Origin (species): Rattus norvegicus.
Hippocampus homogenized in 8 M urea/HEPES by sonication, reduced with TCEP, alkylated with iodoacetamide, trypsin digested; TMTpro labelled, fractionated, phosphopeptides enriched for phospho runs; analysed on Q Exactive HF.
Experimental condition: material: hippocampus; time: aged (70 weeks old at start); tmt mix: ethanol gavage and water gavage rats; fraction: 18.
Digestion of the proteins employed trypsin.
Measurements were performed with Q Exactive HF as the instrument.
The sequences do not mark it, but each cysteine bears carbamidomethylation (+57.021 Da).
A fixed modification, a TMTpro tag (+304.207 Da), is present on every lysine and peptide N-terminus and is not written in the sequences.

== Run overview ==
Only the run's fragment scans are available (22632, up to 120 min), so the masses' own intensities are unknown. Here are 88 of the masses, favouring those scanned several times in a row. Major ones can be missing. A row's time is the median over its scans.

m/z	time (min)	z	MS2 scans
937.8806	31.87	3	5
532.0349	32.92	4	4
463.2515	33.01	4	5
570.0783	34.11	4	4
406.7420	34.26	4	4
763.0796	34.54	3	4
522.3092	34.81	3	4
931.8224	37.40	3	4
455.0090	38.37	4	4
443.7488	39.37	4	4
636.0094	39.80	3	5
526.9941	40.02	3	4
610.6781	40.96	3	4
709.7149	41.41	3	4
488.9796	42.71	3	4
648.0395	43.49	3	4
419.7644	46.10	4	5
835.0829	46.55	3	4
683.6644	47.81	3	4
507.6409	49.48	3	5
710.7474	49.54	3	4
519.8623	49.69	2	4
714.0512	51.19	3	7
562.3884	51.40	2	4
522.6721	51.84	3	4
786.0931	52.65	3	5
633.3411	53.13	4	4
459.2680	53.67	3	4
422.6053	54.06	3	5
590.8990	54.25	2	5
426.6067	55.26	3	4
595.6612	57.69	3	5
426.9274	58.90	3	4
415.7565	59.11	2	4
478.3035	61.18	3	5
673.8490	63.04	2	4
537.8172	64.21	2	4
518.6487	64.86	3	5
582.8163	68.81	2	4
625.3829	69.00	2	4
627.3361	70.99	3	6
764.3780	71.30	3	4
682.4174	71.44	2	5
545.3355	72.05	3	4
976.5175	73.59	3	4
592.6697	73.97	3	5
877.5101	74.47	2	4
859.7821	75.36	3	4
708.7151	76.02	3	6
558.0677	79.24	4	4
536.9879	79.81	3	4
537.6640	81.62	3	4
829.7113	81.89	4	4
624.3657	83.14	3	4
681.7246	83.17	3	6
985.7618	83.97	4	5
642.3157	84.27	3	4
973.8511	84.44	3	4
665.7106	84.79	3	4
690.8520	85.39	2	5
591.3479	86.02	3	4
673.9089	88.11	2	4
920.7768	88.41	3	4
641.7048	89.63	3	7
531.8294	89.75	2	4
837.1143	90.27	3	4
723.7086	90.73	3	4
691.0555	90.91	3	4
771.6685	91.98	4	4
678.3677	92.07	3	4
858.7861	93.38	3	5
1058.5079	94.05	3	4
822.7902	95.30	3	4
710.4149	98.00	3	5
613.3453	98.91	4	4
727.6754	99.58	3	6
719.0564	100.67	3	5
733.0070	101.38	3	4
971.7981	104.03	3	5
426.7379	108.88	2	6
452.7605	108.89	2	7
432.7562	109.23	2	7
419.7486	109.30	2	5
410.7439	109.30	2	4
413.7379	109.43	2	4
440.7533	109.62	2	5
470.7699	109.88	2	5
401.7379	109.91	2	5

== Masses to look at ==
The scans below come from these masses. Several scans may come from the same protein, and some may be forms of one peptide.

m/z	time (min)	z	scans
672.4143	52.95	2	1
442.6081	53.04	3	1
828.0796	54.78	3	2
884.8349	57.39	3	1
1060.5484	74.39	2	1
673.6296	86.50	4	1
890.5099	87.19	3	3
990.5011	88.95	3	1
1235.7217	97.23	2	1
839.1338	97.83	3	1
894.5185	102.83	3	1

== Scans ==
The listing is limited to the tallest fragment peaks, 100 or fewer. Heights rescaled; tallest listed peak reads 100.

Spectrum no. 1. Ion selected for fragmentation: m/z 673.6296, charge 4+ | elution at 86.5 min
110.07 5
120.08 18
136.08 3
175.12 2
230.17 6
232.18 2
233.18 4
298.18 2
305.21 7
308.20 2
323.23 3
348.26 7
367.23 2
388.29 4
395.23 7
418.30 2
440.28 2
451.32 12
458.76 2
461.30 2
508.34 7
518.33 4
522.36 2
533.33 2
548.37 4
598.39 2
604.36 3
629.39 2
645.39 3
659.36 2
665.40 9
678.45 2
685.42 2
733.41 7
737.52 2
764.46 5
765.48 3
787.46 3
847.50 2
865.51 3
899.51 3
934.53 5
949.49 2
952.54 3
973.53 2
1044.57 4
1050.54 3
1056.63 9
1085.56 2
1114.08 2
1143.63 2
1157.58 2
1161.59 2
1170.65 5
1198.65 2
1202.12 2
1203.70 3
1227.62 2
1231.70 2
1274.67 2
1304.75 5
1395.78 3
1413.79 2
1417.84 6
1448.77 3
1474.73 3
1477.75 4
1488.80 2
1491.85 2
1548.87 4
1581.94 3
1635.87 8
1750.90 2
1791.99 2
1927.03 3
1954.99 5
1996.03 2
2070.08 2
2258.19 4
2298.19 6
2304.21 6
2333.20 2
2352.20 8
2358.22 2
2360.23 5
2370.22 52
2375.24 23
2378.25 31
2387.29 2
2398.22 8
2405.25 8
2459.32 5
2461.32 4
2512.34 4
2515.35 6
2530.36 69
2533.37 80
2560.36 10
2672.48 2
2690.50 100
Proposed peptide: KGFDFTLMVAGESGLGK with a sodium ion in place of a proton (+21.982 Da) (unlocalised) (0.90)
Fragment ions: 451.32 is y(1) | 508.34 is y(2) | 678.45 is y(4) | 765.48 is y(5) | 973.53 is y(7) | 1044.57 is y(8) | 1143.63 is y(9) | 1274.67 is y(10) | 1488.80 is y(12) | 1635.87 is y(13) | 1750.90 is y(14) | 949.49 is y(15)^2+ | 1954.99 is y(16) | 737.52 is b(1) | 1056.63 is b(4) | 1203.70 is b(5) | 1304.75 is b(6) | 1417.84 is b(7) | 1548.87 is b(8) | 1927.03 is b(12) | 1996.03 is b(13)-18 | 120.08 is Imm-F | 305.21 is tag ion

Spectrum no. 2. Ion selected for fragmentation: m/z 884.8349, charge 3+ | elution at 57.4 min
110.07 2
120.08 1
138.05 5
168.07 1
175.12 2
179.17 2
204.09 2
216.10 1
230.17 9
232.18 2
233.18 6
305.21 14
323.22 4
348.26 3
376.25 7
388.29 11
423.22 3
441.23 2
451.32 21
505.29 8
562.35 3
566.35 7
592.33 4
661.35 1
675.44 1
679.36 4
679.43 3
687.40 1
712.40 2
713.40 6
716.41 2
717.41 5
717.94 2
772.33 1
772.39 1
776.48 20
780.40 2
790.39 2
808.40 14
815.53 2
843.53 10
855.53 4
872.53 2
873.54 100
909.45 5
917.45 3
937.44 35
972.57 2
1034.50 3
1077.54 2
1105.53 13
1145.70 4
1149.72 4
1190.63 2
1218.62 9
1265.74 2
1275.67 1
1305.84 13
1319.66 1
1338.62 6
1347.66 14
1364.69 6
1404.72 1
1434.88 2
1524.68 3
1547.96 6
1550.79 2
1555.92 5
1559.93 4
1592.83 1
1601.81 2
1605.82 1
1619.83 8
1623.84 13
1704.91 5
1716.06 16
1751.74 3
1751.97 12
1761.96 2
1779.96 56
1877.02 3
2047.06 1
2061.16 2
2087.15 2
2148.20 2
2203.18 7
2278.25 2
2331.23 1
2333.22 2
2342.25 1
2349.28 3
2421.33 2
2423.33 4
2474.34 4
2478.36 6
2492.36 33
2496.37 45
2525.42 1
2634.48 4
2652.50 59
Proposed peptide: AESSEEPALEKPPLDK (0.99)
Fragment ions: 451.32 is y(1) | 566.35 is y(2) | 679.43 is y(3) | 776.48 is y(4) | 873.54 is y(5) | 1305.84 is y(6) | 1434.88 is y(7) | 717.94 is y(7)^2+ | 1547.96 is y(8) | 1716.06 is y(10) | 2061.16 is y(13) | 2148.20 is y(14) | 376.25 is b(1) | 505.29 is b(2) | 592.33 is b(3) | 679.36 is b(4) | 808.40 is b(5) | 937.44 is b(6) | 1034.50 is b(7) | 1105.53 is b(8) | 1218.62 is b(9) | 1347.66 is b(10) | 1779.96 is b(11) | 1877.02 is b(12) | 2087.15 is b(14) | 855.53 is y(5)-18 | 661.35 is b(4)-18 | 790.39 is b(5)-18 | 1761.96 is b(11)-18 | 348.26 is a(1) | 780.40 is a(5) | 909.45 is a(6) | 1077.54 is a(8) | 1319.66 is a(10) | 1751.97 is a(11) | 2652.50 is precursor | 423.22 is int(PPLD) | 562.35 is int(EK) | 675.44 is int(LEK) | 843.53 is int(PALEK) | 305.21 is tag ion

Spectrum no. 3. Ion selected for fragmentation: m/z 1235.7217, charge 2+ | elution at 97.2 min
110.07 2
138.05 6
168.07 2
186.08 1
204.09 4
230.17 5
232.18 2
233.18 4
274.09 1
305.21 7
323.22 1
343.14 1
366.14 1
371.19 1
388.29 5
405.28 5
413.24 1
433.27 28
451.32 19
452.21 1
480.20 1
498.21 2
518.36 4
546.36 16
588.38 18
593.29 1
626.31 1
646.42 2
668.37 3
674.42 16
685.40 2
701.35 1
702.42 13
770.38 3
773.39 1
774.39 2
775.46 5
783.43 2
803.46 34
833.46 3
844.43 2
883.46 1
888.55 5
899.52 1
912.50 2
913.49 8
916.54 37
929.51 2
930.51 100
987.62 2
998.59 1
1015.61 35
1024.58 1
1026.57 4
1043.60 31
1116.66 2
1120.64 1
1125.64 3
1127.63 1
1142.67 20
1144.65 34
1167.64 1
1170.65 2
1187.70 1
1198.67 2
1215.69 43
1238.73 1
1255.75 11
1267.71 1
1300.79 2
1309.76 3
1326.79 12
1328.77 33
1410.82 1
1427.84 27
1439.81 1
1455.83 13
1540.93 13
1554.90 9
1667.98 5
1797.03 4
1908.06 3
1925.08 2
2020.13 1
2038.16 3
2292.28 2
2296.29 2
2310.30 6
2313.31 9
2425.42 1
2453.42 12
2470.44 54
Proposed peptide: QIQELVEAIVLPMNHK (0.99)
Fragment ions: 451.32 is y(1) | 588.38 is y(2) | 702.42 is y(3) | 833.46 is y(4) | 930.51 is y(5) | 1043.60 is y(6) | 1142.67 is y(7) | 1255.75 is y(8) | 1326.79 is y(9) | 1455.83 is y(10) | 1554.90 is y(11) | 1667.98 is y(12) | 1797.03 is y(13) | 1925.08 is y(14) | 2038.16 is y(15) | 433.27 is b(1) | 546.36 is b(2) | 674.42 is b(3) | 803.46 is b(4) | 916.54 is b(5) | 1015.61 is b(6) | 1144.65 is b(7) | 1215.69 is b(8) | 1328.77 is b(9) | 1427.84 is b(10) | 1540.93 is b(11) | 2020.13 is b(15) | 685.40 is y(3)-17 | 913.49 is y(5)-17 | 1026.57 is y(6)-17 | 1125.64 is y(7)-17 | 1238.73 is y(8)-17 | 1309.76 is y(9)-17 | 1908.06 is y(14)-17 | 899.52 is b(5)-17 | 998.59 is b(6)-17 | 1127.63 is b(7)-17 | 1198.67 is b(8)-17 | 1410.82 is b(10)-17 | 405.28 is a(1) | 518.36 is a(2) | 646.42 is a(3) | 775.46 is a(4) | 888.55 is a(5) | 987.62 is a(6) | 1116.66 is a(7) | 1187.70 is a(8) | 1300.79 is a(9) | 2470.44 is precursor | 343.14 is int(PMN) | 371.19 is int(IQE) | 413.24 is int(LVEA) | 480.20 is int(PMNH) | 110.07 is Imm-H | 305.21 is tag ion

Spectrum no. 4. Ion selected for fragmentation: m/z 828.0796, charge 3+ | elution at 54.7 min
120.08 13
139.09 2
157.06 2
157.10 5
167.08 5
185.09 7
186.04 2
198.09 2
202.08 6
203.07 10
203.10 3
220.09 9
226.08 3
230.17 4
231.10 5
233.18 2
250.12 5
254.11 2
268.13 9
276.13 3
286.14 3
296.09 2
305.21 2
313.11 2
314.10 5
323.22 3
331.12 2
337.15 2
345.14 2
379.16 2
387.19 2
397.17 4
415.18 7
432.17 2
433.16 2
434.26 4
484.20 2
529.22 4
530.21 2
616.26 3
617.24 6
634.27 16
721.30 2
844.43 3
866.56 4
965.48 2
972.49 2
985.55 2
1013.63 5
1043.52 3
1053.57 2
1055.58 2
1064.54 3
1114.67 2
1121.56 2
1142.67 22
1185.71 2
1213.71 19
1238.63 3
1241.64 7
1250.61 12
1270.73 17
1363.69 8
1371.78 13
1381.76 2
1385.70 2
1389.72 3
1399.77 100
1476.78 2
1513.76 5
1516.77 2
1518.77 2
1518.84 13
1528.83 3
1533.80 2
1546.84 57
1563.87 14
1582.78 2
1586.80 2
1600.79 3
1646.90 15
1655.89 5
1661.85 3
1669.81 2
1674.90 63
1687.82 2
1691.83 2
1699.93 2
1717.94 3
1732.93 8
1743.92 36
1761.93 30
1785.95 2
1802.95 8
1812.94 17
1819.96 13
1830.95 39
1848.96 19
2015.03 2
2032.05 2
Proposed peptide: EKFEAGEFQSSPSTENS (0.99)
Fragment ions: 220.09 is y(2) | 634.27 is y(6) | 721.30 is y(7) | 434.26 is b(1) | 866.56 is b(2) | 1013.63 is b(3) | 1142.67 is b(4) | 1213.71 is b(5) | 1270.73 is b(6) | 1399.77 is b(7) | 1546.84 is b(8) | 1674.90 is b(9) | 1761.93 is b(10) | 1848.96 is b(11) | 202.08 is y(2)-18 | 203.07 is y(2)-17 | 331.12 is y(3)-18 | 432.17 is y(4)-18 | 433.16 is y(4)-17 | 616.26 is y(6)-18 | 617.24 is y(6)-17 | 1381.76 is b(7)-18 | 1528.83 is b(8)-18 | 1743.92 is b(10)-18 | 1830.95 is b(11)-18 | 2015.03 is b(13)-18 | 1114.67 is a(4) | 1185.71 is a(5) | 1371.78 is a(7) | 1518.84 is a(8) | 1646.90 is a(9) | 157.10 is int(SP-28) | 167.08 is int(SP-18) | 185.09 is int(SP) | 203.10 is int(TE-28) | 231.10 is int(TE) | 268.13 is int(PST-18) | 276.13 is int(FQ) | 286.14 is int(PST) | 345.14 is int(TEN) | 415.18 is int(PSTE) | 529.22 is int(PSTEN) | 120.08 is Imm-F | 305.21 is tag ion

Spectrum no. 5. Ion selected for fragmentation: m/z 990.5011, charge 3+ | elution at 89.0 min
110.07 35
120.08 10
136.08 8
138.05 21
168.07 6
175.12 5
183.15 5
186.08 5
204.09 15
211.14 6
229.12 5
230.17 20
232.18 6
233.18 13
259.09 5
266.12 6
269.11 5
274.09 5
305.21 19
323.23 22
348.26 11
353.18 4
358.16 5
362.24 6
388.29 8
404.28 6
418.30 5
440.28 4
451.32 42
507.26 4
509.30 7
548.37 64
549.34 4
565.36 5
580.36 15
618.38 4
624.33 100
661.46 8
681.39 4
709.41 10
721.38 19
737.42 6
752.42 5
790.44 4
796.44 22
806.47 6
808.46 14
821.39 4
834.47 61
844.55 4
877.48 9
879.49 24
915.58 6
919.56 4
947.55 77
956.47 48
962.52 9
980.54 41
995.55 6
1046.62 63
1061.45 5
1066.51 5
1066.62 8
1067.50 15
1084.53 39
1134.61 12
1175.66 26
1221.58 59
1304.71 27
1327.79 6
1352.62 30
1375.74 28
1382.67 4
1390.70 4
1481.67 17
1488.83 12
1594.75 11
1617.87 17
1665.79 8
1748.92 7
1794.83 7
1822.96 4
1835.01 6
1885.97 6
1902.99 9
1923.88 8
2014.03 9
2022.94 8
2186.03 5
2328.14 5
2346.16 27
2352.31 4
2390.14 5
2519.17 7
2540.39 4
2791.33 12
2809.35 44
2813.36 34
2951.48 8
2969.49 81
Proposed peptide: GFDPLLVEEALEMHQCSEEK (0.99)
Fragment ions: 451.32 is y(1) | 580.36 is y(2) | 709.41 is y(3) | 796.44 is y(4) | 956.47 is y(5) | 1084.53 is y(6) | 1221.58 is y(7) | 1352.62 is y(8) | 1481.67 is y(9) | 1594.75 is y(10) | 1665.79 is y(11) | 1794.83 is y(12) | 1923.88 is y(13) | 2022.94 is y(14) | 2346.16 is y(17) | 362.24 is b(1) | 509.30 is b(2) | 624.33 is b(3) | 721.38 is b(4) | 834.47 is b(5) | 947.55 is b(6) | 1046.62 is b(7) | 1175.66 is b(8) | 1304.71 is b(9) | 1375.74 is b(10) | 1488.83 is b(11) | 1617.87 is b(12) | 1748.92 is b(13) | 1885.97 is b(14) | 2014.03 is b(15) | 2390.14 is b(18) | 2519.17 is b(19) | 1066.51 is y(6)-18 | 1067.50 is y(6)-17 | 2328.14 is y(17)-18 | 806.47 is a(5) | 919.56 is a(6) | 2969.49 is precursor | 183.15 is int(PL-28) | 211.14 is int(PL) | 229.12 is int(VE) | 259.09 is int(EE) | 266.12 is int(HQ) | 269.11 is int(MH) | 358.16 is int(VEE) | 681.39 is int(PLLVEE) | 110.07 is Imm-H | 120.08 is Imm-F | 305.21 is tag ion

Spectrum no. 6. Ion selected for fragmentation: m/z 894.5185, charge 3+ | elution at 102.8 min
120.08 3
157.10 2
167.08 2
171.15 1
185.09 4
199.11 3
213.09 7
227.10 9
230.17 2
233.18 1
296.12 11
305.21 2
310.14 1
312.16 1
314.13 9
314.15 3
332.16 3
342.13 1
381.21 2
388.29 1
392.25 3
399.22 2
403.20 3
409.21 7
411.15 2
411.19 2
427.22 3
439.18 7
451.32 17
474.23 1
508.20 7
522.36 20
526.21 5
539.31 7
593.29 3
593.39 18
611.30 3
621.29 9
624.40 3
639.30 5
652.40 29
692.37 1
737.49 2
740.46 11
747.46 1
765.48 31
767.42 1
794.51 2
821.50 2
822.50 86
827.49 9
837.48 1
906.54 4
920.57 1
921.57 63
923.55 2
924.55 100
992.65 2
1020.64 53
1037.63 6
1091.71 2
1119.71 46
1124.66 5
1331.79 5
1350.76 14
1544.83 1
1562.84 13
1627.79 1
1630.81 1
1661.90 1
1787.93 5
Proposed peptide: SFLIGVVVPDPESLPSFAAK (0.99)
Fragment ions: 451.32 is y(1) | 522.36 is y(2) | 593.39 is y(3) | 740.46 is y(4) | 827.49 is y(5) | 924.55 is y(6) | 1037.63 is y(7) | 1124.66 is y(8) | 1350.76 is y(10) | 1562.84 is y(12) | 1661.90 is y(13) | 392.25 is b(1) | 539.31 is b(2) | 652.40 is b(3) | 765.48 is b(4) | 822.50 is b(5) | 921.57 is b(6) | 1020.64 is b(7) | 1119.71 is b(8) | 1331.79 is b(10) | 906.54 is y(6)-18 | 1544.83 is y(12)-18 | 624.40 is a(3) | 737.49 is a(4) | 794.51 is a(5) | 992.65 is a(7) | 1091.71 is a(8) | 157.10 is int(GV) | 167.08 is int(PS-18) | 185.09 is int(PS) | 199.11 is int(PE-28) | 213.09 is int(PD) | 227.10 is int(PE) | 296.12 is int(PES-18) | 310.14 is int(PDP) | 312.16 is int(VPD) | 314.13 is int(PES) | 314.15 is int(PSF-18) | 332.16 is int(PSF) | 342.13 is int(DPE) | 403.20 is int(PSFA) | 409.21 is int(VPDP) | 427.22 is int(PESL) | 439.18 is int(PDPE) | 474.23 is int(PSFAA) | 526.21 is int(PDPES) | 611.30 is int(PESLPS) | 639.30 is int(PDPESL) | 120.08 is Imm-F | 305.21 is tag ion

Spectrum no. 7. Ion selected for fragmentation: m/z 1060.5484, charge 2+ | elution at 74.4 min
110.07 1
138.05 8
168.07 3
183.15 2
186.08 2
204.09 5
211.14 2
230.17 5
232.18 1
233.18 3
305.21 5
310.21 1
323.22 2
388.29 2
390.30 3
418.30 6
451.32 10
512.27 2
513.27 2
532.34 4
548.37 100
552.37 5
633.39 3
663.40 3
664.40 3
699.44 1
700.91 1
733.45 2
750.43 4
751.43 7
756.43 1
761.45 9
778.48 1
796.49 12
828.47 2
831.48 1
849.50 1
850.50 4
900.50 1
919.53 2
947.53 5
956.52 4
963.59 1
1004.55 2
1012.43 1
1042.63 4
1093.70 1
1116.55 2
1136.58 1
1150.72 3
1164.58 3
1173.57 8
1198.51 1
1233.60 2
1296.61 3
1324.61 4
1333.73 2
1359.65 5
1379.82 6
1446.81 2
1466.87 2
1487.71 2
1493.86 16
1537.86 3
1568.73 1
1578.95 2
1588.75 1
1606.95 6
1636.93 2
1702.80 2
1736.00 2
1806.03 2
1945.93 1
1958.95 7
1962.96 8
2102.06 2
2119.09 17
Proposed peptide: LNTGAWGCCPFTK (0.99)
Fragment ions: 451.32 is y(1) | 552.37 is y(2) | 699.44 is y(3) | 796.49 is y(4) | 956.52 is y(5) | 1116.55 is y(6) | 1173.57 is y(7) | 1359.65 is y(8) | 1487.71 is y(10) | 1588.75 is y(11) | 1702.80 is y(12) | 418.30 is b(1) | 532.34 is b(2) | 633.39 is b(3) | 761.45 is b(5) | 947.53 is b(6) | 1004.55 is b(7) | 1164.58 is b(8) | 1324.61 is b(9) | 1568.73 is b(11) | 778.48 is y(4)-18 | 390.30 is a(1) | 733.45 is a(5) | 919.53 is a(6) | 1136.58 is a(8) | 1296.61 is a(9) | 305.21 is tag ion

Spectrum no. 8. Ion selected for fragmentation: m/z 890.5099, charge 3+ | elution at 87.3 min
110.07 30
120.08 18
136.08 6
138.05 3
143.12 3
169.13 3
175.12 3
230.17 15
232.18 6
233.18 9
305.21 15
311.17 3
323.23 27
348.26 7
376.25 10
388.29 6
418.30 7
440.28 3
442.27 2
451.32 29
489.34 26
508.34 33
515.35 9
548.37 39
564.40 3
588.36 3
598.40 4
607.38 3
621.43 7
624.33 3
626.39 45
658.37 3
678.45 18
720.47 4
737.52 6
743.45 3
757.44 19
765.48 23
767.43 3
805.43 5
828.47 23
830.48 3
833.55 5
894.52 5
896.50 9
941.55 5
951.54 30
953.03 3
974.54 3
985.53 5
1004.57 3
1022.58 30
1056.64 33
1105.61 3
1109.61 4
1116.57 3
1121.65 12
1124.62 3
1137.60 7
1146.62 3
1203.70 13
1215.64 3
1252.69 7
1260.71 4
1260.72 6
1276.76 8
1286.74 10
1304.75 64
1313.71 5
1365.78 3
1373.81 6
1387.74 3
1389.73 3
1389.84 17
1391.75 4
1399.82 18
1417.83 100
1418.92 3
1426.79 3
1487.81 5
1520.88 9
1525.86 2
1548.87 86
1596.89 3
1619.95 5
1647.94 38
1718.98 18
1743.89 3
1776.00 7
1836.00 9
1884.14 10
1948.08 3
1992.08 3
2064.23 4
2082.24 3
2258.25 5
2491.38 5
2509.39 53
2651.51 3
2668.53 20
Compared with scan 1, the neutral mass is about 21.98 Da lighter. The peaks in common include scan 1's b(5), b(6), b(7), b(8), y(1), y(2), y(4) and y(5). Shifted by that mass: that scan's y(7) to 951.54, y(8) to 1022.58, y(9) to 1121.65, y(10) to 1252.69.
Proposed peptide: KGFDFTLMVAGESGLGK (0.99)
Fragment ions: 451.32 is y(1) | 508.34 is y(2) | 621.43 is y(3) | 678.45 is y(4) | 765.48 is y(5) | 894.52 is y(6) | 951.54 is y(7) | 1022.58 is y(8) | 1121.65 is y(9) | 1252.69 is y(10) | 1365.78 is y(11) | 737.52 is b(1) | 1056.64 is b(4) | 1203.70 is b(5) | 1304.75 is b(6) | 1417.83 is b(7) | 1548.87 is b(8) | 1647.94 is b(9) | 1718.98 is b(10) | 1776.00 is b(11) | 953.03 is b(12)^2+ | 1992.08 is b(13) | 1004.57 is y(8)-18 | 1286.74 is b(6)-18 | 1399.82 is b(7)-18 | 1276.76 is a(6) | 1389.84 is a(7) | 1520.88 is a(8) | 1619.95 is a(9) | 120.08 is Imm-F | 305.21 is tag ion

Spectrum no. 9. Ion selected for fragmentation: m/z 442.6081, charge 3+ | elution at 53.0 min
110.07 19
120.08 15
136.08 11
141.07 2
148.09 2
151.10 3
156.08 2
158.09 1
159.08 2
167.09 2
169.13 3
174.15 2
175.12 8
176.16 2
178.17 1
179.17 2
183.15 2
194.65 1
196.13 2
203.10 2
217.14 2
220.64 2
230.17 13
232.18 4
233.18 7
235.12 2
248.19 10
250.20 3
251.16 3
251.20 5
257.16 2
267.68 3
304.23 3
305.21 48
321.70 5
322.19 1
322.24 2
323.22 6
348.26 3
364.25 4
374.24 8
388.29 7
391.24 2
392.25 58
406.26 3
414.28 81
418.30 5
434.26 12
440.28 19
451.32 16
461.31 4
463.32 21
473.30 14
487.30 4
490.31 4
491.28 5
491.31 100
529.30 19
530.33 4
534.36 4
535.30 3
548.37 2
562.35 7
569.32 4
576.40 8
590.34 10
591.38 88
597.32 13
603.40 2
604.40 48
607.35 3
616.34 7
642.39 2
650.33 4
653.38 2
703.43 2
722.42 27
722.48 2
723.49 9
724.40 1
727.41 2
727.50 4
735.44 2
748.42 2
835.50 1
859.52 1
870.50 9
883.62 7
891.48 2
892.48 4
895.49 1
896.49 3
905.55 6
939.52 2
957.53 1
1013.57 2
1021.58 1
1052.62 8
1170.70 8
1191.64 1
Proposed peptide: SVLMGT[Dehydrated]K (0.90)
Fragment ions: 451.32 is y(1) | 534.36 is y(2) | 267.68 is y(2)^2+ | 591.38 is y(3) | 722.42 is y(4) | 835.50 is y(5) | 392.25 is b(1) | 491.31 is b(2) | 604.40 is b(3) | 735.44 is b(4) | 473.30 is b(2)-18 | 364.25 is a(1) | 463.32 is a(2) | 576.40 is a(3) | 141.07 is int(GT[Dehydrated]) | 305.21 is tag ion

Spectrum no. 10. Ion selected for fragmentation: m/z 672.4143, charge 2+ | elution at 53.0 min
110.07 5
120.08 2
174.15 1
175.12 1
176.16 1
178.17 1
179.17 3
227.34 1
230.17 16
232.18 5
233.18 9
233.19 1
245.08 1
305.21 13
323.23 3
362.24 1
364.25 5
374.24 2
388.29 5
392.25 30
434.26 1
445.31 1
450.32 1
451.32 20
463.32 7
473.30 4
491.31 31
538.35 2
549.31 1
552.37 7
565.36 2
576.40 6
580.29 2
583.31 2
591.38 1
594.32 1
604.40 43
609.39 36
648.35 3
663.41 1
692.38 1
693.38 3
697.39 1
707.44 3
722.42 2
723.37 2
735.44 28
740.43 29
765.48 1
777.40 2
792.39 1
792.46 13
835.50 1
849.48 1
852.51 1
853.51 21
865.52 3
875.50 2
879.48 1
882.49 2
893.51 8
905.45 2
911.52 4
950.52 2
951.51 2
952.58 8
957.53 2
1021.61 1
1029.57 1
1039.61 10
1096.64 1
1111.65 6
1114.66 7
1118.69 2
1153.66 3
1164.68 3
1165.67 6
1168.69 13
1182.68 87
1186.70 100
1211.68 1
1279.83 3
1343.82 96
Against scan 9, this peptide measures about 18.01 Da heavier. The peaks in common include that scan's b(1), b(2), b(3), b(4) and y(1). Shifted by that mass: that scan's y(2) to 552.37, y(3) to 609.39, y(4) to 740.43, y(5) to 853.51.
Proposed peptide: SVLMGTK (0.99)
Fragment ions: 451.32 is y(1) | 552.37 is y(2) | 609.39 is y(3) | 740.43 is y(4) | 853.51 is y(5) | 952.58 is y(6) | 392.25 is b(1) | 491.31 is b(2) | 604.40 is b(3) | 735.44 is b(4) | 792.46 is b(5) | 893.51 is b(6) | 591.38 is y(3)-18 | 722.42 is y(4)-18 | 835.50 is y(5)-18 | 473.30 is b(2)-18 | 875.50 is b(6)-18 | 364.25 is a(1) | 463.32 is a(2) | 576.40 is a(3) | 707.44 is a(4) | 865.52 is a(6) | 663.41 is precursor-18^2+ | 1343.82 is precursor | 305.21 is tag ion
Further peaks fit a co-eluting peptide: EVDEQM[Oxidation]LSVQSK (3+), giving 538.35 is y(2) | 648.35 is b(3) | 765.48 is y(4) | 777.40 is b(4) | 852.51 is y(5) | 905.45 is b(5)

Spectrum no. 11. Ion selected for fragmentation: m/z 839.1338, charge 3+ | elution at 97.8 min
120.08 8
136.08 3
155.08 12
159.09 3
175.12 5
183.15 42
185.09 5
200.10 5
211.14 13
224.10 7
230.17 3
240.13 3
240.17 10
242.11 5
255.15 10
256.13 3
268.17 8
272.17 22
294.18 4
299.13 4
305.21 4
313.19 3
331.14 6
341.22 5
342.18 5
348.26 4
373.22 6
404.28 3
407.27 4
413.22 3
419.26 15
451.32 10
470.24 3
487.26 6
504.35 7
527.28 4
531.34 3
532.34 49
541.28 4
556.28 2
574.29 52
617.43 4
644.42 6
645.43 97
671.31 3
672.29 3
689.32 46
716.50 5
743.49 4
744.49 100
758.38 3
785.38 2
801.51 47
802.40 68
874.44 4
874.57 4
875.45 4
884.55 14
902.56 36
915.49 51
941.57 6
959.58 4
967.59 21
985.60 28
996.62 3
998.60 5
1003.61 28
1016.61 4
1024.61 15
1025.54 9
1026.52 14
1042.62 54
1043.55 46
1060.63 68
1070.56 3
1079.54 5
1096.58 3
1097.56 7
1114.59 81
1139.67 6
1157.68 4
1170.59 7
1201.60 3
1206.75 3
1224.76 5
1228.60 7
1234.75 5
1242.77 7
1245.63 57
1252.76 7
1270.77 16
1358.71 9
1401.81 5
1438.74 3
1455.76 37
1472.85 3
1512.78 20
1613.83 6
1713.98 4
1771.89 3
Proposed peptide: NILVGTTGPIMAQLLDSNTPR (0.99)
Fragment ions: 175.12 is y(1) | 272.17 is y(2) | 373.22 is y(3) | 487.26 is y(4) | 574.29 is y(5) | 689.32 is y(6) | 802.40 is y(7) | 915.49 is y(8) | 1043.55 is y(9) | 1114.59 is y(10) | 1245.63 is y(11) | 1358.71 is y(12) | 1455.76 is y(13) | 1512.78 is y(14) | 1613.83 is y(15) | 1771.89 is y(17) | 419.26 is b(1) | 532.34 is b(2) | 645.43 is b(3) | 744.49 is b(4) | 801.51 is b(5) | 902.56 is b(6) | 1003.61 is b(7) | 1060.63 is b(8) | 1157.68 is b(9) | 1270.77 is b(10) | 1401.81 is b(11) | 1472.85 is b(12) | 1713.98 is b(14) | 255.15 is y(2)-17 | 470.24 is y(4)-17 | 556.28 is y(5)-18 | 671.31 is y(6)-18 | 672.29 is y(6)-17 | 785.38 is y(7)-17 | 1025.54 is y(9)-18 | 1026.52 is y(9)-17 | 1096.58 is y(10)-18 | 1097.56 is y(10)-17 | 1228.60 is y(11)-17 | 1438.74 is y(13)-17 | 884.55 is b(6)-18 | 985.60 is b(7)-18 | 1042.62 is b(8)-18 | 1139.67 is b(9)-18 | 1252.76 is b(10)-18 | 504.35 is a(2) | 617.43 is a(3) | 716.50 is a(4) | 874.57 is a(6) | 1242.77 is a(10) | 155.08 is int(GP) | 183.15 is int(PI-28) | 200.10 is int(AQ) | 211.14 is int(PI) | 256.13 is int(TGP) | 268.17 is int(GPI) | 313.19 is int(AQL) | 331.14 is int(MAQ) | 342.18 is int(PIM) | 413.22 is int(PIMA) | 541.28 is int(PIMAQ) | 305.21 is tag ion

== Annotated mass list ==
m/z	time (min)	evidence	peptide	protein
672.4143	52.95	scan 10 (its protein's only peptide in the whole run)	SVLMGTK	Plin4 (rests on one peptide)
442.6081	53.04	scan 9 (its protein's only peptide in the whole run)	SVLMGT[Dehydrated]K	Plin4 (rests on one peptide)
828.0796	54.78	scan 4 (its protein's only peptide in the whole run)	EKFEAGEFQSSPSTENS	Coa6 (rests on one peptide)
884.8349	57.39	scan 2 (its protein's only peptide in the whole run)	AESSEEPALEKPPLDK	Tor1aip2 (rests on one peptide)
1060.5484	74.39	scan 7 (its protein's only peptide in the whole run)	LNTGAWGCCPFTK	Grn (rests on one peptide)
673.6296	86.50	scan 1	KGFDFTLMVAGESGLGK with a sodium ion in place of a proton (+21.982 Da); the site is not settled	Septin4 (or a close relative)
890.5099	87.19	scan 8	KGFDFTLMVAGESGLGK	Septin4 (or a close relative)
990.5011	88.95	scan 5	GFDPLLVEEALEMHQCSEEK	Ubap1
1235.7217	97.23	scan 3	QIQELVEAIVLPMNHK	Psmc3
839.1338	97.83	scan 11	NILVGTTGPIMAQLLDSNTPR	Ubap1
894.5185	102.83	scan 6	SFLIGVVVPDPESLPSFAAK	Acsl5

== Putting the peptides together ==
- Scans 5 and 11: 2 peptides of Ubiquitin-associated protein 1 (Ubap1, Q5XIS7). These scans cover residues 182-202 and 437-456 of its 502 residues.